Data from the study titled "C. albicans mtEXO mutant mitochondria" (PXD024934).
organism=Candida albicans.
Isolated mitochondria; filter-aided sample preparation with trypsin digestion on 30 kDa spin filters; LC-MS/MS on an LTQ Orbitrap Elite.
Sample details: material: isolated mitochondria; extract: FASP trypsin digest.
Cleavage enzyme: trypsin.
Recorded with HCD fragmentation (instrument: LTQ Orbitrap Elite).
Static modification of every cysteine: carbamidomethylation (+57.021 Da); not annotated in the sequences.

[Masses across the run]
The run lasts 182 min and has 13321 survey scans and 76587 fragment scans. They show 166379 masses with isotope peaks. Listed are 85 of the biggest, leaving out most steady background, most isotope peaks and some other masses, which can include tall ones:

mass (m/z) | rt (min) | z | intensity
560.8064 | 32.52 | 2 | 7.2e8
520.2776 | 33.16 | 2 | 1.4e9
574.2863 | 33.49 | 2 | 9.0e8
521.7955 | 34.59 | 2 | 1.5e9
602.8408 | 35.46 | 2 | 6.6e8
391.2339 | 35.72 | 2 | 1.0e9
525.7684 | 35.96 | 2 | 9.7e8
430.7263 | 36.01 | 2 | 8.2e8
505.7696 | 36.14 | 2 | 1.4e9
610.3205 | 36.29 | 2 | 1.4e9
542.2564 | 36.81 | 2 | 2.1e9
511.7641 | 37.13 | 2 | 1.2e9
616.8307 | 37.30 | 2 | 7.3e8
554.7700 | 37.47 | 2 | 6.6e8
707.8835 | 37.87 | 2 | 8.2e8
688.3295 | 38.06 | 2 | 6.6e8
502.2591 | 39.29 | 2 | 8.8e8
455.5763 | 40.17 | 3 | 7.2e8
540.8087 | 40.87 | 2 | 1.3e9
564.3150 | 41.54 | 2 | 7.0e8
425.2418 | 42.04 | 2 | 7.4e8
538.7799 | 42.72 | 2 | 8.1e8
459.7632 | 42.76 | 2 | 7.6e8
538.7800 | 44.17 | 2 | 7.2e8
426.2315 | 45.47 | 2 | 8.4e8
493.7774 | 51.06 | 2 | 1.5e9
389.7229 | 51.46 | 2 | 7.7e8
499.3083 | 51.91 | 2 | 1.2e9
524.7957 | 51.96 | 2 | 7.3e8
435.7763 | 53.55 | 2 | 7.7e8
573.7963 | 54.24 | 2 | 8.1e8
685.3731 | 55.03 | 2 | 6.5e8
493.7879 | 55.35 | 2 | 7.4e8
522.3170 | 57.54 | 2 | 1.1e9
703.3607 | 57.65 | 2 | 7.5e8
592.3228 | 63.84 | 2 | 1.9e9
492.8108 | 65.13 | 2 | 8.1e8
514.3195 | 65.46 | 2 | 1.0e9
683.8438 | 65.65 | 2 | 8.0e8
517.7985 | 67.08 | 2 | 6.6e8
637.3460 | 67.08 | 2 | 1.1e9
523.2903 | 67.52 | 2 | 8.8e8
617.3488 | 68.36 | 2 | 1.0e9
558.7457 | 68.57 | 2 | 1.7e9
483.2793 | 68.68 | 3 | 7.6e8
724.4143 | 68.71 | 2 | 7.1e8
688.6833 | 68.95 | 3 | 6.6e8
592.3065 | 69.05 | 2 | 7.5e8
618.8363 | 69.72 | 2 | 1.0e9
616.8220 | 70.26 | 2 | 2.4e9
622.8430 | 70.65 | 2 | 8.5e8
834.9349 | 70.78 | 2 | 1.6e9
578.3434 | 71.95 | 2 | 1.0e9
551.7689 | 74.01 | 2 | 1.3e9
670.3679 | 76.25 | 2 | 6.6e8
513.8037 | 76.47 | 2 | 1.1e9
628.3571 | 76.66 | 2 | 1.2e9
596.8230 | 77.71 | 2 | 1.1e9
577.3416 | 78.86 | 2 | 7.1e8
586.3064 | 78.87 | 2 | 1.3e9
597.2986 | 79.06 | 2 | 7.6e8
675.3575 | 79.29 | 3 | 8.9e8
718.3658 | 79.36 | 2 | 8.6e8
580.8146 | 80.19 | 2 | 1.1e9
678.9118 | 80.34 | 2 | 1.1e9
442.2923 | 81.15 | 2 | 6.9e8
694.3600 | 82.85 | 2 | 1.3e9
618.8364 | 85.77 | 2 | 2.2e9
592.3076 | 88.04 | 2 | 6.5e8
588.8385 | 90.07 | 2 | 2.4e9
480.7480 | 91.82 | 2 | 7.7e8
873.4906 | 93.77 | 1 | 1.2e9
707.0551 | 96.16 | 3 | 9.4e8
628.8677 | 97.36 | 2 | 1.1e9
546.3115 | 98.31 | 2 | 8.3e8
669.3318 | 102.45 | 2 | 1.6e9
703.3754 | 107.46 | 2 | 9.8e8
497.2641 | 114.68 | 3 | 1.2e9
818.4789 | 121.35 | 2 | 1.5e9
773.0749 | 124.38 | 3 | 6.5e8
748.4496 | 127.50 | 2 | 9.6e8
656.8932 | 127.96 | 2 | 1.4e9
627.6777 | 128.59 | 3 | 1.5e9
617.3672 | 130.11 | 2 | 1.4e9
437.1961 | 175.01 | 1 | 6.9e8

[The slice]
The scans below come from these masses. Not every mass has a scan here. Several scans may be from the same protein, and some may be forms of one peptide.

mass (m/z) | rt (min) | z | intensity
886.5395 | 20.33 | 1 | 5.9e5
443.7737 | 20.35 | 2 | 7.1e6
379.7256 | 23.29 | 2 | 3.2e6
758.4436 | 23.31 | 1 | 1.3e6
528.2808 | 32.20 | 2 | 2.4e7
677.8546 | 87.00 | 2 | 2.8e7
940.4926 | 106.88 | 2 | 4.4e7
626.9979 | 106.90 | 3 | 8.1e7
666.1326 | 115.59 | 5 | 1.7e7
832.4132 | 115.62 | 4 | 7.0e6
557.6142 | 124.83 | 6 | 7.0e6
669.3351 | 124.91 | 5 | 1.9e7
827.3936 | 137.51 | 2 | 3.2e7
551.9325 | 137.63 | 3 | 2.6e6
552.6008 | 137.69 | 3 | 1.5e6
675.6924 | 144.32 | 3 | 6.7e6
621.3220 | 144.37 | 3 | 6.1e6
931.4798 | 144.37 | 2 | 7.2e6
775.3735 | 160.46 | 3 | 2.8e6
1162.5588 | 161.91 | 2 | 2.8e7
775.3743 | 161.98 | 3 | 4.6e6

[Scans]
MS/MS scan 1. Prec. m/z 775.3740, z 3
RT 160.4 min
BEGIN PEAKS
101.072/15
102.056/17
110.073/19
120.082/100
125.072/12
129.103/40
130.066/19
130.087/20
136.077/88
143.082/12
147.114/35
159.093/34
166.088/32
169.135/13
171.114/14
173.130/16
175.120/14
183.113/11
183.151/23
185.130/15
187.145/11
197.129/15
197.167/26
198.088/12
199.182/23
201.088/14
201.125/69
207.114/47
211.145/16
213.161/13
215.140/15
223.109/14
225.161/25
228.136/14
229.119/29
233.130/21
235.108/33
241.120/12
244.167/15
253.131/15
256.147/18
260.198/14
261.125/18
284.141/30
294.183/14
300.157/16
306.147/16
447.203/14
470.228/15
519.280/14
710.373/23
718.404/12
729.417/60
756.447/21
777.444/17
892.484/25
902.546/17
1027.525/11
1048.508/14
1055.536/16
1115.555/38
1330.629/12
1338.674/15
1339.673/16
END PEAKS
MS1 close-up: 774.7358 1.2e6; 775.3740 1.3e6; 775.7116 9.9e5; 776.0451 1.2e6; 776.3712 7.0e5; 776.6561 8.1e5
Suggested sequence: DLADVDDEIPWYYPLSGDLK
Confidence: highly likely, 90%
Lower-ranked matches: none
Source protein: Sterol 24-C-methyltransferase (ERG6, O74198)
Labelled peaks:
136.077  Imm-Y
201.125  a2
729.417  y7
129.103  y1-H2O
147.114  y1
159.093  Imm-W
229.119  b2
892.484  y8
130.087  y1-NH3
102.056  Imm-E
300.157  b3
1339.673  y11 M+1
1338.674  y11
470.228  internal-PLSGD
1048.508  y18 2+
260.198  y2
447.203  internal-PWY
519.280  y5

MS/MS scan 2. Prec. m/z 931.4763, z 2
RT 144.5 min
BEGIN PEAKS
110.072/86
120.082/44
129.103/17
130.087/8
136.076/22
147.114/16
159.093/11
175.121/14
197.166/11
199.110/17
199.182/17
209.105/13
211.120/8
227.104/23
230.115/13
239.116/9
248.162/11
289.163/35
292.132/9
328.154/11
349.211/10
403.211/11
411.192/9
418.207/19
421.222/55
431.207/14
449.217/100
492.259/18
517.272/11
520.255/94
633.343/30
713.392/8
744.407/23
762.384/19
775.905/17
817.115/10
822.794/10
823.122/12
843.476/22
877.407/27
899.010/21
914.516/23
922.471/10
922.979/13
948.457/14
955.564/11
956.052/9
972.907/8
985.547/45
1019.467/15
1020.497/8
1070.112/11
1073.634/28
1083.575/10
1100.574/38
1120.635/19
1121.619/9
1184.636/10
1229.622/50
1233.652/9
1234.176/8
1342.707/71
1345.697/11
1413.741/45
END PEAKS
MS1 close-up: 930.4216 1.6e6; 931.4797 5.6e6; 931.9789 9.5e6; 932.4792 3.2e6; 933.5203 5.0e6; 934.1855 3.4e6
Suggested sequence: [-17.0265]-QVTHALEDAAVNLVEGGR
Confidence: almost certain, 99%
Lower-ranked matches: none
Source protein: Sterol 24-C-methyltransferase (ERG6, O74198)
Labelled peaks:
449.217  b4
520.255  b5
110.072  Imm-H
1342.707  y13
421.222  a4
1229.622  y12
985.547  y10
1413.741  y14
1100.574  y11
289.163  y3
633.343  b6
877.407  b8
744.407  y7
914.516  y9
843.476  y8
762.384  b7
418.207  y4
492.259  a5
775.905  y15 2+
175.121  y1
948.457  b9
431.207  b4-H2O
209.105  internal-HA
922.979  precursor-NH3 2+
517.272  y5
1345.697  b13
922.471  precursor-H2O 2+
239.116  internal-TH
211.120  internal-TH-CO

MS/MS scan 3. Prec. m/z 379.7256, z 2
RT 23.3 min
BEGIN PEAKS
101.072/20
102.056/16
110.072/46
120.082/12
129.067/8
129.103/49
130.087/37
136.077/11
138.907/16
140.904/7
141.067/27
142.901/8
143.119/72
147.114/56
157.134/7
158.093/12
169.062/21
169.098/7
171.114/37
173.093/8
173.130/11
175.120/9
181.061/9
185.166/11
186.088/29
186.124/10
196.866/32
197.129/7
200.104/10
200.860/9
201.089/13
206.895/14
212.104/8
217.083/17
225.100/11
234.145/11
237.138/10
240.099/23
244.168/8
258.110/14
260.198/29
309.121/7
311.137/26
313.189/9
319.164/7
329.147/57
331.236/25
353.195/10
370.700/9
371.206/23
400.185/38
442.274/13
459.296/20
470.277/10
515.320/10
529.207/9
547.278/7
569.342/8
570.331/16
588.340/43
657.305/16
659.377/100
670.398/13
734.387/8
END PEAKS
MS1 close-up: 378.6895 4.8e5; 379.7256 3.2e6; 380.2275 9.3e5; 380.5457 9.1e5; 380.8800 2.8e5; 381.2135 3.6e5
Suggested sequence: VAEQALK
Confidence: almost certain, 99%
Lower-ranked matches: none
Source protein: Sterol 24-C-methyltransferase (ERG6, O74198)
Labelled peaks:
659.377  y6
143.119  a2
329.147  internal-AEQ
147.114  y1
129.103  y1-H2O
588.340  y5
400.185  internal-AEQA
171.114  b2
130.087  y1-NH3
260.198  y2
311.137  internal-AEQ-H2O
331.236  y3
101.072  Imm-Q
459.296  y4
102.056  Imm-E
570.331  y5-H2O
313.189  internal-QAL

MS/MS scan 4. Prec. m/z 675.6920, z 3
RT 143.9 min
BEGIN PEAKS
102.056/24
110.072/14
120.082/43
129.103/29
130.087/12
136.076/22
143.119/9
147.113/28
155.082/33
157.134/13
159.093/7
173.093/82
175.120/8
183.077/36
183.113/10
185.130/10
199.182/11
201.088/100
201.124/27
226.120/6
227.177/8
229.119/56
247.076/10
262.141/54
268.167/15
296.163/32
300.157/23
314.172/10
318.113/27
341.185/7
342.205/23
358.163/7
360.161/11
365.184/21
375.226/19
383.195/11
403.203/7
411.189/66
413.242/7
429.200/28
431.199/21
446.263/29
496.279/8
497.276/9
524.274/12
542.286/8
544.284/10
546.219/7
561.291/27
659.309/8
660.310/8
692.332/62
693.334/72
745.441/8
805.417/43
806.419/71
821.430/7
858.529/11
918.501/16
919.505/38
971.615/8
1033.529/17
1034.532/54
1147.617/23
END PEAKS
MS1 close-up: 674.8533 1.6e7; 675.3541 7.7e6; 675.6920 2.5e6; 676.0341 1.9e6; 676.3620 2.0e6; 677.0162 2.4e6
Suggested sequence: VLKPGGVFGVYEWVMTDK
Confidence: about even, 60%
Lower-ranked matches: none
Source protein: Sterol 24-C-methyltransferase (ERG6, O74198), if the peptide is right
Labelled peaks:
173.093  y3-H2O 2+
262.141  y2
120.082  Imm-F
129.103  y1-H2O
147.113  y1
102.056  Imm-E
136.076  Imm-Y
268.167  b6-NH3 2+
130.087  y1-NH3
159.093  Imm-W

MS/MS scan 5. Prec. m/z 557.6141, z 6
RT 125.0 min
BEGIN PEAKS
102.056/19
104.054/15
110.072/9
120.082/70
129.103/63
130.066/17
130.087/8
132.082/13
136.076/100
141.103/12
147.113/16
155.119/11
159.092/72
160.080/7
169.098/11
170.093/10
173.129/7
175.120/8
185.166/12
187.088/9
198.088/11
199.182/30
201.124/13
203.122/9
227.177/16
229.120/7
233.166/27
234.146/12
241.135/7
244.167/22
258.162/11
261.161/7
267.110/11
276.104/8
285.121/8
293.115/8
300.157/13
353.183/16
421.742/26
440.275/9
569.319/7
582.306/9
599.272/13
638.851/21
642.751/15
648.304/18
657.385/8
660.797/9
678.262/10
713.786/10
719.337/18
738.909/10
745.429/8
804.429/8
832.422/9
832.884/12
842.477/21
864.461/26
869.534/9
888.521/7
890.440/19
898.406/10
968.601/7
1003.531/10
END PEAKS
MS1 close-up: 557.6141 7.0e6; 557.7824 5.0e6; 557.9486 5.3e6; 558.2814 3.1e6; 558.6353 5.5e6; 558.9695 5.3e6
Suggested sequence: no reliable match

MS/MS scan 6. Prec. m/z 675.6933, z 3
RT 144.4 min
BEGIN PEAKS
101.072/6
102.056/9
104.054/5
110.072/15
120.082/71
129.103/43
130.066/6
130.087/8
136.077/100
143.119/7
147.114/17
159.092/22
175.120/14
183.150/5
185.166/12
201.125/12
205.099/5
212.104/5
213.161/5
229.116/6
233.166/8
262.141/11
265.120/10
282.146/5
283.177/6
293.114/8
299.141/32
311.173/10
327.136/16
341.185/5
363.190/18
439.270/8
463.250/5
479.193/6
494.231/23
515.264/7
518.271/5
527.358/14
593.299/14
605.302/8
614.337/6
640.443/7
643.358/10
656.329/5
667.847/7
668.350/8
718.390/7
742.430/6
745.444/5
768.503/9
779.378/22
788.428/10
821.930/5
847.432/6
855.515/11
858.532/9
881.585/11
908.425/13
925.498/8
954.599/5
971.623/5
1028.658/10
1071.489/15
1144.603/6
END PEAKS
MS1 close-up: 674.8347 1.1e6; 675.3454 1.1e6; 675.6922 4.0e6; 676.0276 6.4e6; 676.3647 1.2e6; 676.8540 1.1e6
Suggested sequence: VLKPGGVFGVYEWVMTDK
Confidence: almost certain, 99%
Lower-ranked matches: none
Source protein: Sterol 24-C-methyltransferase (ERG6, O74198)
Labelled peaks:
136.077  Imm-Y
120.082  Imm-F
129.103  y1-H2O
494.231  y4
159.092  Imm-W
779.378  y6
363.190  y3
147.114  y1
1071.489  y8
593.299  y5
908.425  y7
185.166  a2
262.141  y2
855.515  b9
265.120  internal-YE-CO
311.173  internal-PGGV
102.056  Imm-E
130.087  y1-NH3
293.114  internal-YE
515.264  internal-PGGVFG
283.177  internal-KPG
479.193  internal-YEW
205.099  internal-FG
212.104  internal-PGG
213.161  b2
104.054  Imm-M

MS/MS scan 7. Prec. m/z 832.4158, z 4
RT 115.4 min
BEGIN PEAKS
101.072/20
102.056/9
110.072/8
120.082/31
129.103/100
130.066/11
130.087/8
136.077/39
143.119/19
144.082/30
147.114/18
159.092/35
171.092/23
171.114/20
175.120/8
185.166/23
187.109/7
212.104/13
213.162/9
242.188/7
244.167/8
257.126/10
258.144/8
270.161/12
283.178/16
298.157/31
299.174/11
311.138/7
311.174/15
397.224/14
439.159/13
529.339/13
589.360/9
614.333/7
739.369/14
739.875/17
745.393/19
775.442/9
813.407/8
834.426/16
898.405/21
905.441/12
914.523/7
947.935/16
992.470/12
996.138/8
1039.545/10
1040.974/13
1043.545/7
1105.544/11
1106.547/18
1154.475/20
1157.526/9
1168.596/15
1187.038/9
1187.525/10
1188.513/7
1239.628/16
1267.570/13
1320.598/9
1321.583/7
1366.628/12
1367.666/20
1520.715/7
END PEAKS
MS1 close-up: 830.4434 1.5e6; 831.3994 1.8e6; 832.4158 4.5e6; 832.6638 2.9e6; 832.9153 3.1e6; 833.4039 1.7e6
Suggested sequence: VLKPGGVFGVYEWVMTDKYDETNEEHRK
Confidence: highly likely, 90%
Lower-ranked matches: none
Source protein: Sterol 24-C-methyltransferase (ERG6, O74198)
Labelled peaks:
129.103  y1-H2O
136.077  Imm-Y
159.092  Imm-W
120.082  Imm-F
185.166  a2
898.405  y14 2+
147.114  y1
283.178  internal-KPG
947.935  y15 2+
311.174  internal-PGGV
1040.974  y16 2+
212.104  internal-PGG
1187.038  y18 2+
213.162  b2
1157.526  y9
1320.598  y10
102.056  Imm-E
996.138  y25 3+
130.087  y1-NH3
110.072  Imm-H

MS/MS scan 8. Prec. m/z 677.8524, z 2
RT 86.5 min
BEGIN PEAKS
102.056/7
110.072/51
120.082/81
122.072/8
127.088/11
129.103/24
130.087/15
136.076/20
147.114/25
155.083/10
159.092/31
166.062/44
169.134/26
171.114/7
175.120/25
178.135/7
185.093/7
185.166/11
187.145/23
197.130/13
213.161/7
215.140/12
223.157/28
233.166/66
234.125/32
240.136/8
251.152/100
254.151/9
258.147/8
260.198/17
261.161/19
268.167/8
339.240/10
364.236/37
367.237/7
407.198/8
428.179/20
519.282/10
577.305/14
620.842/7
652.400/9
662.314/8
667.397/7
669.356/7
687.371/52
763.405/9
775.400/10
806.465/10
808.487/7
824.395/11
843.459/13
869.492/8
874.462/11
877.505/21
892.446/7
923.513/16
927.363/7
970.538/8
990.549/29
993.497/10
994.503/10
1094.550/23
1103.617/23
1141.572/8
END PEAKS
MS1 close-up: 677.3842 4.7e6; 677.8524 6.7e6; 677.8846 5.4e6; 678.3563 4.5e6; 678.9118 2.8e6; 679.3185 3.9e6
Suggested sequence: FITTESVGLMEK
Confidence: almost certain, 99%
Lower-ranked matches: none
Source protein: Sterol 24-C-methyltransferase (ERG6, O74198)
Labelled peaks:
120.082  Imm-F
233.166  a2
147.114  y1
129.103  y1-H2O
1094.550  y10
261.161  b2
130.087  y1-NH3
577.305  y5
994.503  y9 M+1
993.497  y9
763.405  y7
407.198  y3
258.147  y2-H2O
102.056  Imm-E
892.446  y8
Probably co-isolated: IHLFGVPASGDLK, 2+, precursor 677.38. Ions: b2 251.152, y2 260.198, b3 364.236, y5 519.282, b6 667.397, y7 687.371, y9 843.459, y11 1103.617

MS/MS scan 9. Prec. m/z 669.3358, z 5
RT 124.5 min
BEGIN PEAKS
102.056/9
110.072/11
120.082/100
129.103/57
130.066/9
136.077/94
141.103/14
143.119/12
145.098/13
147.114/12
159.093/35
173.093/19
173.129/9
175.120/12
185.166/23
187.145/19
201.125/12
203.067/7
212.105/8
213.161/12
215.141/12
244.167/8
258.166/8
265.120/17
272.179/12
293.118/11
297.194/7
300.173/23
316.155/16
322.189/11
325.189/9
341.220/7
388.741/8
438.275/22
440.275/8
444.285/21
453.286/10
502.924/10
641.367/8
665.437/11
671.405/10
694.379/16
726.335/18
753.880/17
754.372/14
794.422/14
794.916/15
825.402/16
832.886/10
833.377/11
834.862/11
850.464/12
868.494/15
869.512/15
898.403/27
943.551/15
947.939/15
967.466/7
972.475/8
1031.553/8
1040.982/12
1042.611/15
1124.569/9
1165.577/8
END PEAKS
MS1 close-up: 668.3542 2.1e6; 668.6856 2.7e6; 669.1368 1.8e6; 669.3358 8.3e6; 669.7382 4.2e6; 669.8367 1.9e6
Compared with scan 7, the neutral mass is about 16.01 Da heavier. Recurring here: scan 7's b2, y1, y14 2+, y15 2+ and y16 2+.
Suggested sequence: VLKP[+15.9949]GGVFGVYEWVMTDKYDETNEEHRK
Confidence: highly likely, 85%
Lower-ranked matches: none
Source protein: Sterol 24-C-methyltransferase (ERG6, O74198)
Labelled peaks:
120.082  Imm-F
136.077  Imm-Y
129.103  y1-H2O
159.093  Imm-W
898.403  y14 2+
185.166  a2
947.939  y15 2+
1040.982  y16 2+
147.114  y1
213.161  b2
110.072  Imm-H
832.886  y13 2+
102.056  Imm-E
440.275  y3

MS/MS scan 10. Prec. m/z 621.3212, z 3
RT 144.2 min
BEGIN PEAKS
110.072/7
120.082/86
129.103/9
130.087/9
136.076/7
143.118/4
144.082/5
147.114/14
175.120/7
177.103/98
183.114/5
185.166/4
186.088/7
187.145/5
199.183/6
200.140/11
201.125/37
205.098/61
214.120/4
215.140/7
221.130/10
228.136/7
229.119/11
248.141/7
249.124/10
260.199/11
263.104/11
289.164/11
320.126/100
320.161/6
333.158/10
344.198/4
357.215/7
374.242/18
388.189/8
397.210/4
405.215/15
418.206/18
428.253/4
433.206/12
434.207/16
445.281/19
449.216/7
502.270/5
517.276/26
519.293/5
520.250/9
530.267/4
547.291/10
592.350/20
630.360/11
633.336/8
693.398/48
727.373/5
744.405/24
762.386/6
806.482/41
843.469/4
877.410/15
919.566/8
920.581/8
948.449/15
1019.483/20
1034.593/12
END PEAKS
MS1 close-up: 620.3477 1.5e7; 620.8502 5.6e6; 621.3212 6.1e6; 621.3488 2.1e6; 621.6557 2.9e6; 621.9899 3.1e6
The same neutral mass as scan 2, at another charge and at about the same time. The peaks in common include scan 2's b8, b9, y1, y3, y4, y5, y7 and y8.
Suggested sequence: [-17.0265]-QVTHALEDAAVNLVEGGR
Confidence: almost certain, 99%
Lower-ranked matches: none
Source protein: Sterol 24-C-methyltransferase (ERG6, O74198)
Labelled peaks:
517.276  y5
744.405  y7
1019.483  b10
418.206  y4
948.449  b9
877.410  b8
289.164  y3
630.360  y6
520.250  b5
633.336  b6
110.072  Imm-H
175.120  y1
449.216  b4
762.386  b7
727.373  y7-NH3
183.114  a2
843.469  y8
Probably co-isolated: GFDILTFANIK, 2+, precursor 619.85. Ions: y1 147.114, b2 205.098, y2 260.199, b3 320.126, y3 374.242, y4 445.281, y5 592.350, y6 693.398, y7 806.482, y8 919.566, y9 1034.593

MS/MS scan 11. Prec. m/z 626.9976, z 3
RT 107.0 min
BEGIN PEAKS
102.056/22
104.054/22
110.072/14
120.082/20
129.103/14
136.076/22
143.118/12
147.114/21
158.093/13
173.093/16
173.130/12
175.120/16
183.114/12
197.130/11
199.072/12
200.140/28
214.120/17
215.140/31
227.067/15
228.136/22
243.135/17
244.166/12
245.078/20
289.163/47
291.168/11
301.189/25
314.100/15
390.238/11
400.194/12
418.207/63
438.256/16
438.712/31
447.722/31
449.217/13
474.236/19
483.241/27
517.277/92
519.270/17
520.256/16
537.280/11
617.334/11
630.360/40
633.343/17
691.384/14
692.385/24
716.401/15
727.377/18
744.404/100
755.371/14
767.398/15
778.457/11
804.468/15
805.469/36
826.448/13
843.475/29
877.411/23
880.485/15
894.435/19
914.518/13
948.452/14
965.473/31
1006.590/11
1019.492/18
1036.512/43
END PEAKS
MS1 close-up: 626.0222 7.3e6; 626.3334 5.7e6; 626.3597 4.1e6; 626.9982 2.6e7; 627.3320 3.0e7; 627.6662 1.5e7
Compared with scan 10, the neutral mass is about 17.03 Da heavier. The peaks in common include scan 10's y1, y3, y4, y5, y6, y7 and y8. Shifted by that mass: that scan's b5 to 537.280, b8 to 894.435, b9 to 965.473, b10 to 1036.512.
Suggested sequence: QVTHALEDAAVNLVEGGR
Confidence: almost certain, 99%
Lower-ranked matches: none
Source protein: Sterol 24-C-methyltransferase (ERG6, O74198)
Labelled peaks:
744.404  y7
517.277  y5
418.207  y4
289.163  y3
1036.512  b10
630.360  y6
965.473  b9
447.722  b8 2+
215.140  internal-LE-CO
438.712  b8-H2O 2+
843.475  y8
200.140  a2
483.241  b9 2+
301.189  a3
877.411  b8-NH3
228.136  b2
102.056  Imm-E
245.078  internal-ED
894.435  b8
474.236  b9-H2O 2+
1019.492  b10-NH3
727.377  y7-NH3
214.120  internal-VN
633.343  b6-NH3
243.135  internal-LE
519.270  b5-H2O
520.256  b5-NH3
175.120  y1
767.398  y15-NH3 2+
227.067  internal-ED-H2O
110.072  Imm-H
948.452  b9-NH3
158.093  y1-NH3
826.448  y8-NH3
914.518  y9
449.217  b4-NH3
400.194  y4-H2O
537.280  b5

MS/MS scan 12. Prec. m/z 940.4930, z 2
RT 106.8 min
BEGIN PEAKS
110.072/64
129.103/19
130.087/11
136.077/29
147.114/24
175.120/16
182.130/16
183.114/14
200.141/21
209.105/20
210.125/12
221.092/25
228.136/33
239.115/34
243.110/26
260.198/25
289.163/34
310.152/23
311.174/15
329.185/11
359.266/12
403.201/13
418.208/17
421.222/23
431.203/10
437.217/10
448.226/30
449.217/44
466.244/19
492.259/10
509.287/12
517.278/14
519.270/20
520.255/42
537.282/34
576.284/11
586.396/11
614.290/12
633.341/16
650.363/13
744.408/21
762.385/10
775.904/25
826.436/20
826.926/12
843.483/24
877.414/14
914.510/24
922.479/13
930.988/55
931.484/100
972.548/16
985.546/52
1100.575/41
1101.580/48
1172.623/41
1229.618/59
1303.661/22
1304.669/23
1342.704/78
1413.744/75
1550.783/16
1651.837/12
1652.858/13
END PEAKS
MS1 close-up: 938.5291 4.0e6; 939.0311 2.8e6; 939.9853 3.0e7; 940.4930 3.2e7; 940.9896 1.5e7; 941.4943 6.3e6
Suggested sequence: QVTHALEDAAVNLVEGGR at M+1
Confidence: almost certain, 99%
Lower-ranked matches: none
Source protein: Sterol 24-C-methyltransferase (ERG6, O74198)
Labelled peaks:
931.484  precursor-NH3 2+
1342.704  y13
1413.744  y14
110.072  Imm-H
1229.618  y12
930.988  precursor-H2O 2+
985.546  y10
1101.580  y11 M+1
449.217  b4-NH3
520.255  b5-NH3
1100.575  y11
537.282  b5
289.163  y3
239.115  internal-TH
228.136  b2
448.226  b4-H2O
775.904  y15 2+
914.510  y9
843.483  y8
310.152  internal-THA
200.141  a2
744.408  y7
209.105  internal-HA
519.270  b5-H2O
826.436  y16 2+
466.244  b4
418.208  y4
633.341  b6-NH3
175.120  y1
1550.783  y15
311.174  b3-H2O
517.278  y5
877.414  b8-NH3
650.363  b6
509.287  a5
1651.837  y16
210.125  b2-H2O
329.185  b3
762.385  b7-NH3

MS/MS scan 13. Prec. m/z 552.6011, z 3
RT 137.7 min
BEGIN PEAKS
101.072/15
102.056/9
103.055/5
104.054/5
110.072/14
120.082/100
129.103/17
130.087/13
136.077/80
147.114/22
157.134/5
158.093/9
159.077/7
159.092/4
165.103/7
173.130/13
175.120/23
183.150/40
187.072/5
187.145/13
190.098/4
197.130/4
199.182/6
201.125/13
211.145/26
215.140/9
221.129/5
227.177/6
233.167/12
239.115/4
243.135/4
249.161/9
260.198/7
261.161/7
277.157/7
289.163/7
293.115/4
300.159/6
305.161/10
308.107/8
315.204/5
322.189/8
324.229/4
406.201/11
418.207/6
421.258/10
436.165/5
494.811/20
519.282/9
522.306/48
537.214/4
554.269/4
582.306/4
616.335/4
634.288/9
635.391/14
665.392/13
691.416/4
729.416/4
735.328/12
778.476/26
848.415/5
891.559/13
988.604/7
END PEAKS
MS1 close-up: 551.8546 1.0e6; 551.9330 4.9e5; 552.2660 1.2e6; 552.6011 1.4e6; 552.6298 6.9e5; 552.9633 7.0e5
Suggested sequence: FCQTFGDYLTVFR at M+2
Confidence: almost certain, 99%
Lower-ranked matches: none
Source protein: Sterol 24-C-methyltransferase (ERG6, O74198)
Labelled peaks:
120.082  Imm-F
136.077  Imm-Y
522.306  y4
175.120  y1
101.072  Imm-Q
635.391  y5
305.161  y2-NH3
421.258  y3
158.093  y1-NH3
308.107  b2
322.189  y2
436.165  b3
537.214  b4

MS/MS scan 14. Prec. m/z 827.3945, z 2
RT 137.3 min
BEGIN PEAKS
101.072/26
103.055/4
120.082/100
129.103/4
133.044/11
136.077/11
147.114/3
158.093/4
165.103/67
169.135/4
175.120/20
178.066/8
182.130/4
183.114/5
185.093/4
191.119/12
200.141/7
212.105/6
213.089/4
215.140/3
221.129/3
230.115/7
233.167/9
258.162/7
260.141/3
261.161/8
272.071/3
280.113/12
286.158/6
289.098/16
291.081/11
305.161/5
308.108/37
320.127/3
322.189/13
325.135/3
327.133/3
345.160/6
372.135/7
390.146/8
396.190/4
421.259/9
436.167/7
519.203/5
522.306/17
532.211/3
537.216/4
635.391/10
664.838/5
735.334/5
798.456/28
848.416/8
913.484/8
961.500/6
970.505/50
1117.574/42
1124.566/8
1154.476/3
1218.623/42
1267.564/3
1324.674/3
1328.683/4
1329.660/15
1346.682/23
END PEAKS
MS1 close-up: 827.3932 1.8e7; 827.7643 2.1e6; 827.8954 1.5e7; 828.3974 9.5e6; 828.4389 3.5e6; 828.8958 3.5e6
Suggested sequence: FCQTFGDYLTVFR
Confidence: almost certain, 99%
Lower-ranked matches: none
Source protein: Sterol 24-C-methyltransferase (ERG6, O74198)
Labelled peaks:
120.082  Imm-F
970.505  y8
1117.574  y9
1218.623  y10
308.108  b2
798.456  y6
101.072  Imm-Q
1346.682  y11
175.120  y1
522.306  y4
289.098  internal-CQ
1329.660  y11-NH3
322.189  y2
280.113  a2
133.044  Imm-C(cam)
136.077  Imm-Y
635.391  y5
421.259  y3
913.484  y7
390.146  internal-CQT
372.135  internal-CQT-H2O
436.167  b3
230.115  internal-QT
212.105  internal-QT-H2O
664.838  y11-H2O 2+
305.161  y2-NH3
519.203  b4-H2O
1328.683  y11-H2O
537.216  b4
158.093  y1-NH3
215.140  internal-LT
320.127  internal-FGD

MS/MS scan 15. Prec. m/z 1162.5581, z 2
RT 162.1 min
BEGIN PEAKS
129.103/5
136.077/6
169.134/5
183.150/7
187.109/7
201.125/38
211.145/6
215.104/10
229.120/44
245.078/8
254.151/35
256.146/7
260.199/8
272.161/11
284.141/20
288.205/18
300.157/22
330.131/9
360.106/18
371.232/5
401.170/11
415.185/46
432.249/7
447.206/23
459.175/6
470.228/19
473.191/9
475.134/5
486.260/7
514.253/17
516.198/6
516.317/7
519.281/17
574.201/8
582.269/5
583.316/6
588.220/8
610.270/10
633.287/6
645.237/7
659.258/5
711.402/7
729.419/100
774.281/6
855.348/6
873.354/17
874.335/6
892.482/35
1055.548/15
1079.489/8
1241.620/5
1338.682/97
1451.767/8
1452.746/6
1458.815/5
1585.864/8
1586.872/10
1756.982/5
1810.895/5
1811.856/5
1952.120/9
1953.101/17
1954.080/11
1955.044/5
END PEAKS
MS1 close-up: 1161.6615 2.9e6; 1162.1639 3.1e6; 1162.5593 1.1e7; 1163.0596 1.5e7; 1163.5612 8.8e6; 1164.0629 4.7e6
Same neutral mass as scan 1, in a different charge state, but 2 min later. Shared peaks include scan 1's b2, b3, y2, y5, y7, y8 and y11.
Suggested sequence: DLADVDDEIPWYYPLSGDLK
Confidence: almost certain, 99%
Lower-ranked matches: none
Source protein: Sterol 24-C-methyltransferase (ERG6, O74198)
Labelled peaks:
729.419  y7
1338.682  y11
415.185  b4
229.120  b2
201.125  a2
892.482  y8
447.206  internal-PWY
300.157  b3
284.141  internal-PW
470.228  internal-PLSGD
360.106  internal-DDE
873.354  b8
519.281  y5
514.253  b5
1055.548  y9
272.161  a3
401.170  internal-ADVD
215.104  internal-DV
610.270  internal-PWYY
330.131  internal-DVD
473.191  internal-DDEI
245.078  internal-DE
260.199  y2
1451.767  y12
432.249  y4
486.260  a5
187.109  internal-DV-CO
256.146  internal-PW-CO
183.150  internal-IP-CO
711.402  y7-H2O
583.316  internal-PLSGDL
136.077  Imm-Y
211.145  internal-IP
855.348  b8-H2O
459.175  internal-VDDE
1241.620  y10
129.103  y1-H2O

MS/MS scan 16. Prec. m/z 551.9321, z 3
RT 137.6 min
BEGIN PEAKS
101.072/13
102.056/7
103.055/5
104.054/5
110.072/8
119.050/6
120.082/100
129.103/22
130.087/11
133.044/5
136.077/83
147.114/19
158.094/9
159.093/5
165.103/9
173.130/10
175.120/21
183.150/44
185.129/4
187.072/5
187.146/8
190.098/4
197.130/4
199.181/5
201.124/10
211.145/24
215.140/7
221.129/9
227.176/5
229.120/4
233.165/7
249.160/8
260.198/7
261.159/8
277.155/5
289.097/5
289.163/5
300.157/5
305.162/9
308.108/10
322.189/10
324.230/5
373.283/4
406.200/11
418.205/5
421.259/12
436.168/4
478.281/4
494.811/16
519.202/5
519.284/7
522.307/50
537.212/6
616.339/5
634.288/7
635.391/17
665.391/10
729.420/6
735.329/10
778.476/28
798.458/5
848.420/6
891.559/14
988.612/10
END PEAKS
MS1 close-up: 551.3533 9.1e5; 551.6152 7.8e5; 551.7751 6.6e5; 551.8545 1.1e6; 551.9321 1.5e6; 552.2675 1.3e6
Same neutral mass as scan 14, in a different charge state and at about the same time. Shared peaks include scan 14's b3, b4, y1, y2, y3, y4, y5 and y6.
Suggested sequence: FCQTFGDYLTVFR
Confidence: almost certain, 99%
Lower-ranked matches: none
Source protein: Sterol 24-C-methyltransferase (ERG6, O74198)
Labelled peaks:
120.082  Imm-F
136.077  Imm-Y
522.307  y4
175.120  y1
635.391  y5
101.072  Imm-Q
421.259  y3
322.189  y2
201.124  internal-TV
173.130  internal-TV-CO
308.108  b2
158.094  y1-NH3
305.162  y2-NH3
187.146  internal-LT-CO
249.160  internal-YL-CO
215.140  internal-LT
537.212  b4
277.155  internal-YL
798.458  y6
289.097  internal-CQ
519.202  b4-H2O
133.044  Imm-C(cam)
436.168  b3
197.130  internal-LT-H2O
Probably co-isolated: IPILYELIK, 2+, precursor 551.35. Ions: y1 147.114, b2 211.145, y2 260.198, b3 324.230, y3 373.283, y5 665.391, b6 729.420, y6 778.476, y7 891.559, y8 988.612

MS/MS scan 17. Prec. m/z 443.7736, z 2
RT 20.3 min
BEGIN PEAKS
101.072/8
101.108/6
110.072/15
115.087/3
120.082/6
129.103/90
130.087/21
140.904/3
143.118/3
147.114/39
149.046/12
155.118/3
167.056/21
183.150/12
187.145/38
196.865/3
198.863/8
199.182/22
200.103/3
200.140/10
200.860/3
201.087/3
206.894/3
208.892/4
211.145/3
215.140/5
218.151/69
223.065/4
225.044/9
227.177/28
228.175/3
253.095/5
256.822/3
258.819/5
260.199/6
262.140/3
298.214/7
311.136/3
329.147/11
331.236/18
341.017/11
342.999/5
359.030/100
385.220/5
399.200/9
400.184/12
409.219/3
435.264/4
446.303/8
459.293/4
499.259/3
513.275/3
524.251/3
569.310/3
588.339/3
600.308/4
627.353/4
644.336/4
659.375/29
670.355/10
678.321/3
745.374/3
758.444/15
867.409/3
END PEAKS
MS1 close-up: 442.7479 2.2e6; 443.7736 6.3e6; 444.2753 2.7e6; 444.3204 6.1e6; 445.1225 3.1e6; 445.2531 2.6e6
Relative to scan 3, this peptide measures about 128.10 Da heavier. The peaks in common include that scan's y1, y2, y3, y4, y5 and y6.
Suggested sequence: KVAEQALK
Confidence: almost certain, 99%
Lower-ranked matches: none
Source protein: Sterol 24-C-methyltransferase (ERG6, O74198)
Labelled peaks:
129.103  y1-H2O
147.114  y1
659.375  y6
130.087  y1-NH3
331.236  y3
758.444  y7
400.184  internal-AEQA
329.147  internal-AEQ
101.072  Imm-Q
101.108  a1
260.199  y2
435.264  precursor-NH3 2+
627.353  b6
459.293  y4
228.175  b2
588.339  y5
311.136  internal-AEQ-H2O
211.145  b2-NH3

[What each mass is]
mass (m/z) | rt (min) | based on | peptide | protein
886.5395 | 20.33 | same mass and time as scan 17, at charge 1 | KVAEQALK | ERG6
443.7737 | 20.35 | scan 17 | KVAEQALK | ERG6
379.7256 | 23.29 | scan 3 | VAEQALK | ERG6
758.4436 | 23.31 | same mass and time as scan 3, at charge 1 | VAEQALK | ERG6
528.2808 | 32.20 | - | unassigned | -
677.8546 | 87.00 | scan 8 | FITTESVGLMEK | ERG6
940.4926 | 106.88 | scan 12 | QVTHALEDAAVNLVEGGR at M+1 | ERG6
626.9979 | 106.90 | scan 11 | QVTHALEDAAVNLVEGGR | ERG6
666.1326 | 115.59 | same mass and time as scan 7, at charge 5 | VLKPGGVFGVYEWVMTDKYDETNEEHRK | ERG6
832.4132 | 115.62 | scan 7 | VLKPGGVFGVYEWVMTDKYDETNEEHRK | ERG6
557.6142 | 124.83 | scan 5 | unassigned | -
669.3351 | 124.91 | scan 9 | VLKP[+15.9949]GGVFGVYEWVMTDKYDETNEEHRK | ERG6
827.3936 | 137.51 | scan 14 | FCQTFGDYLTVFR | ERG6
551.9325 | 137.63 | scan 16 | FCQTFGDYLTVFR | ERG6
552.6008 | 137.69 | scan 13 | FCQTFGDYLTVFR at M+2 | ERG6
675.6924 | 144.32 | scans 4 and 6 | VLKPGGVFGVYEWVMTDK | ERG6
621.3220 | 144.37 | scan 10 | [-17.0265]-QVTHALEDAAVNLVEGGR | ERG6
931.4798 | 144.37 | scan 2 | [-17.0265]-QVTHALEDAAVNLVEGGR | ERG6
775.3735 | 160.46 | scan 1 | DLADVDDEIPWYYPLSGDLK | ERG6
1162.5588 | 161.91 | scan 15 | DLADVDDEIPWYYPLSGDLK | ERG6
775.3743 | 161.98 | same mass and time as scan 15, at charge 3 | DLADVDDEIPWYYPLSGDLK | ERG6

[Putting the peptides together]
- Scans 1, 2, 3, 6, 7, 8, 9, 10, 11, 12, 13, 14, 15, 16 and 17: 8 peptides of Sterol 24-C-methyltransferase (ERG6, O74198). These scans cover residues 216-243, 261-268, 279-311, 318-329 and 339-356 of its 376 residues. Scan 4 may belong here too.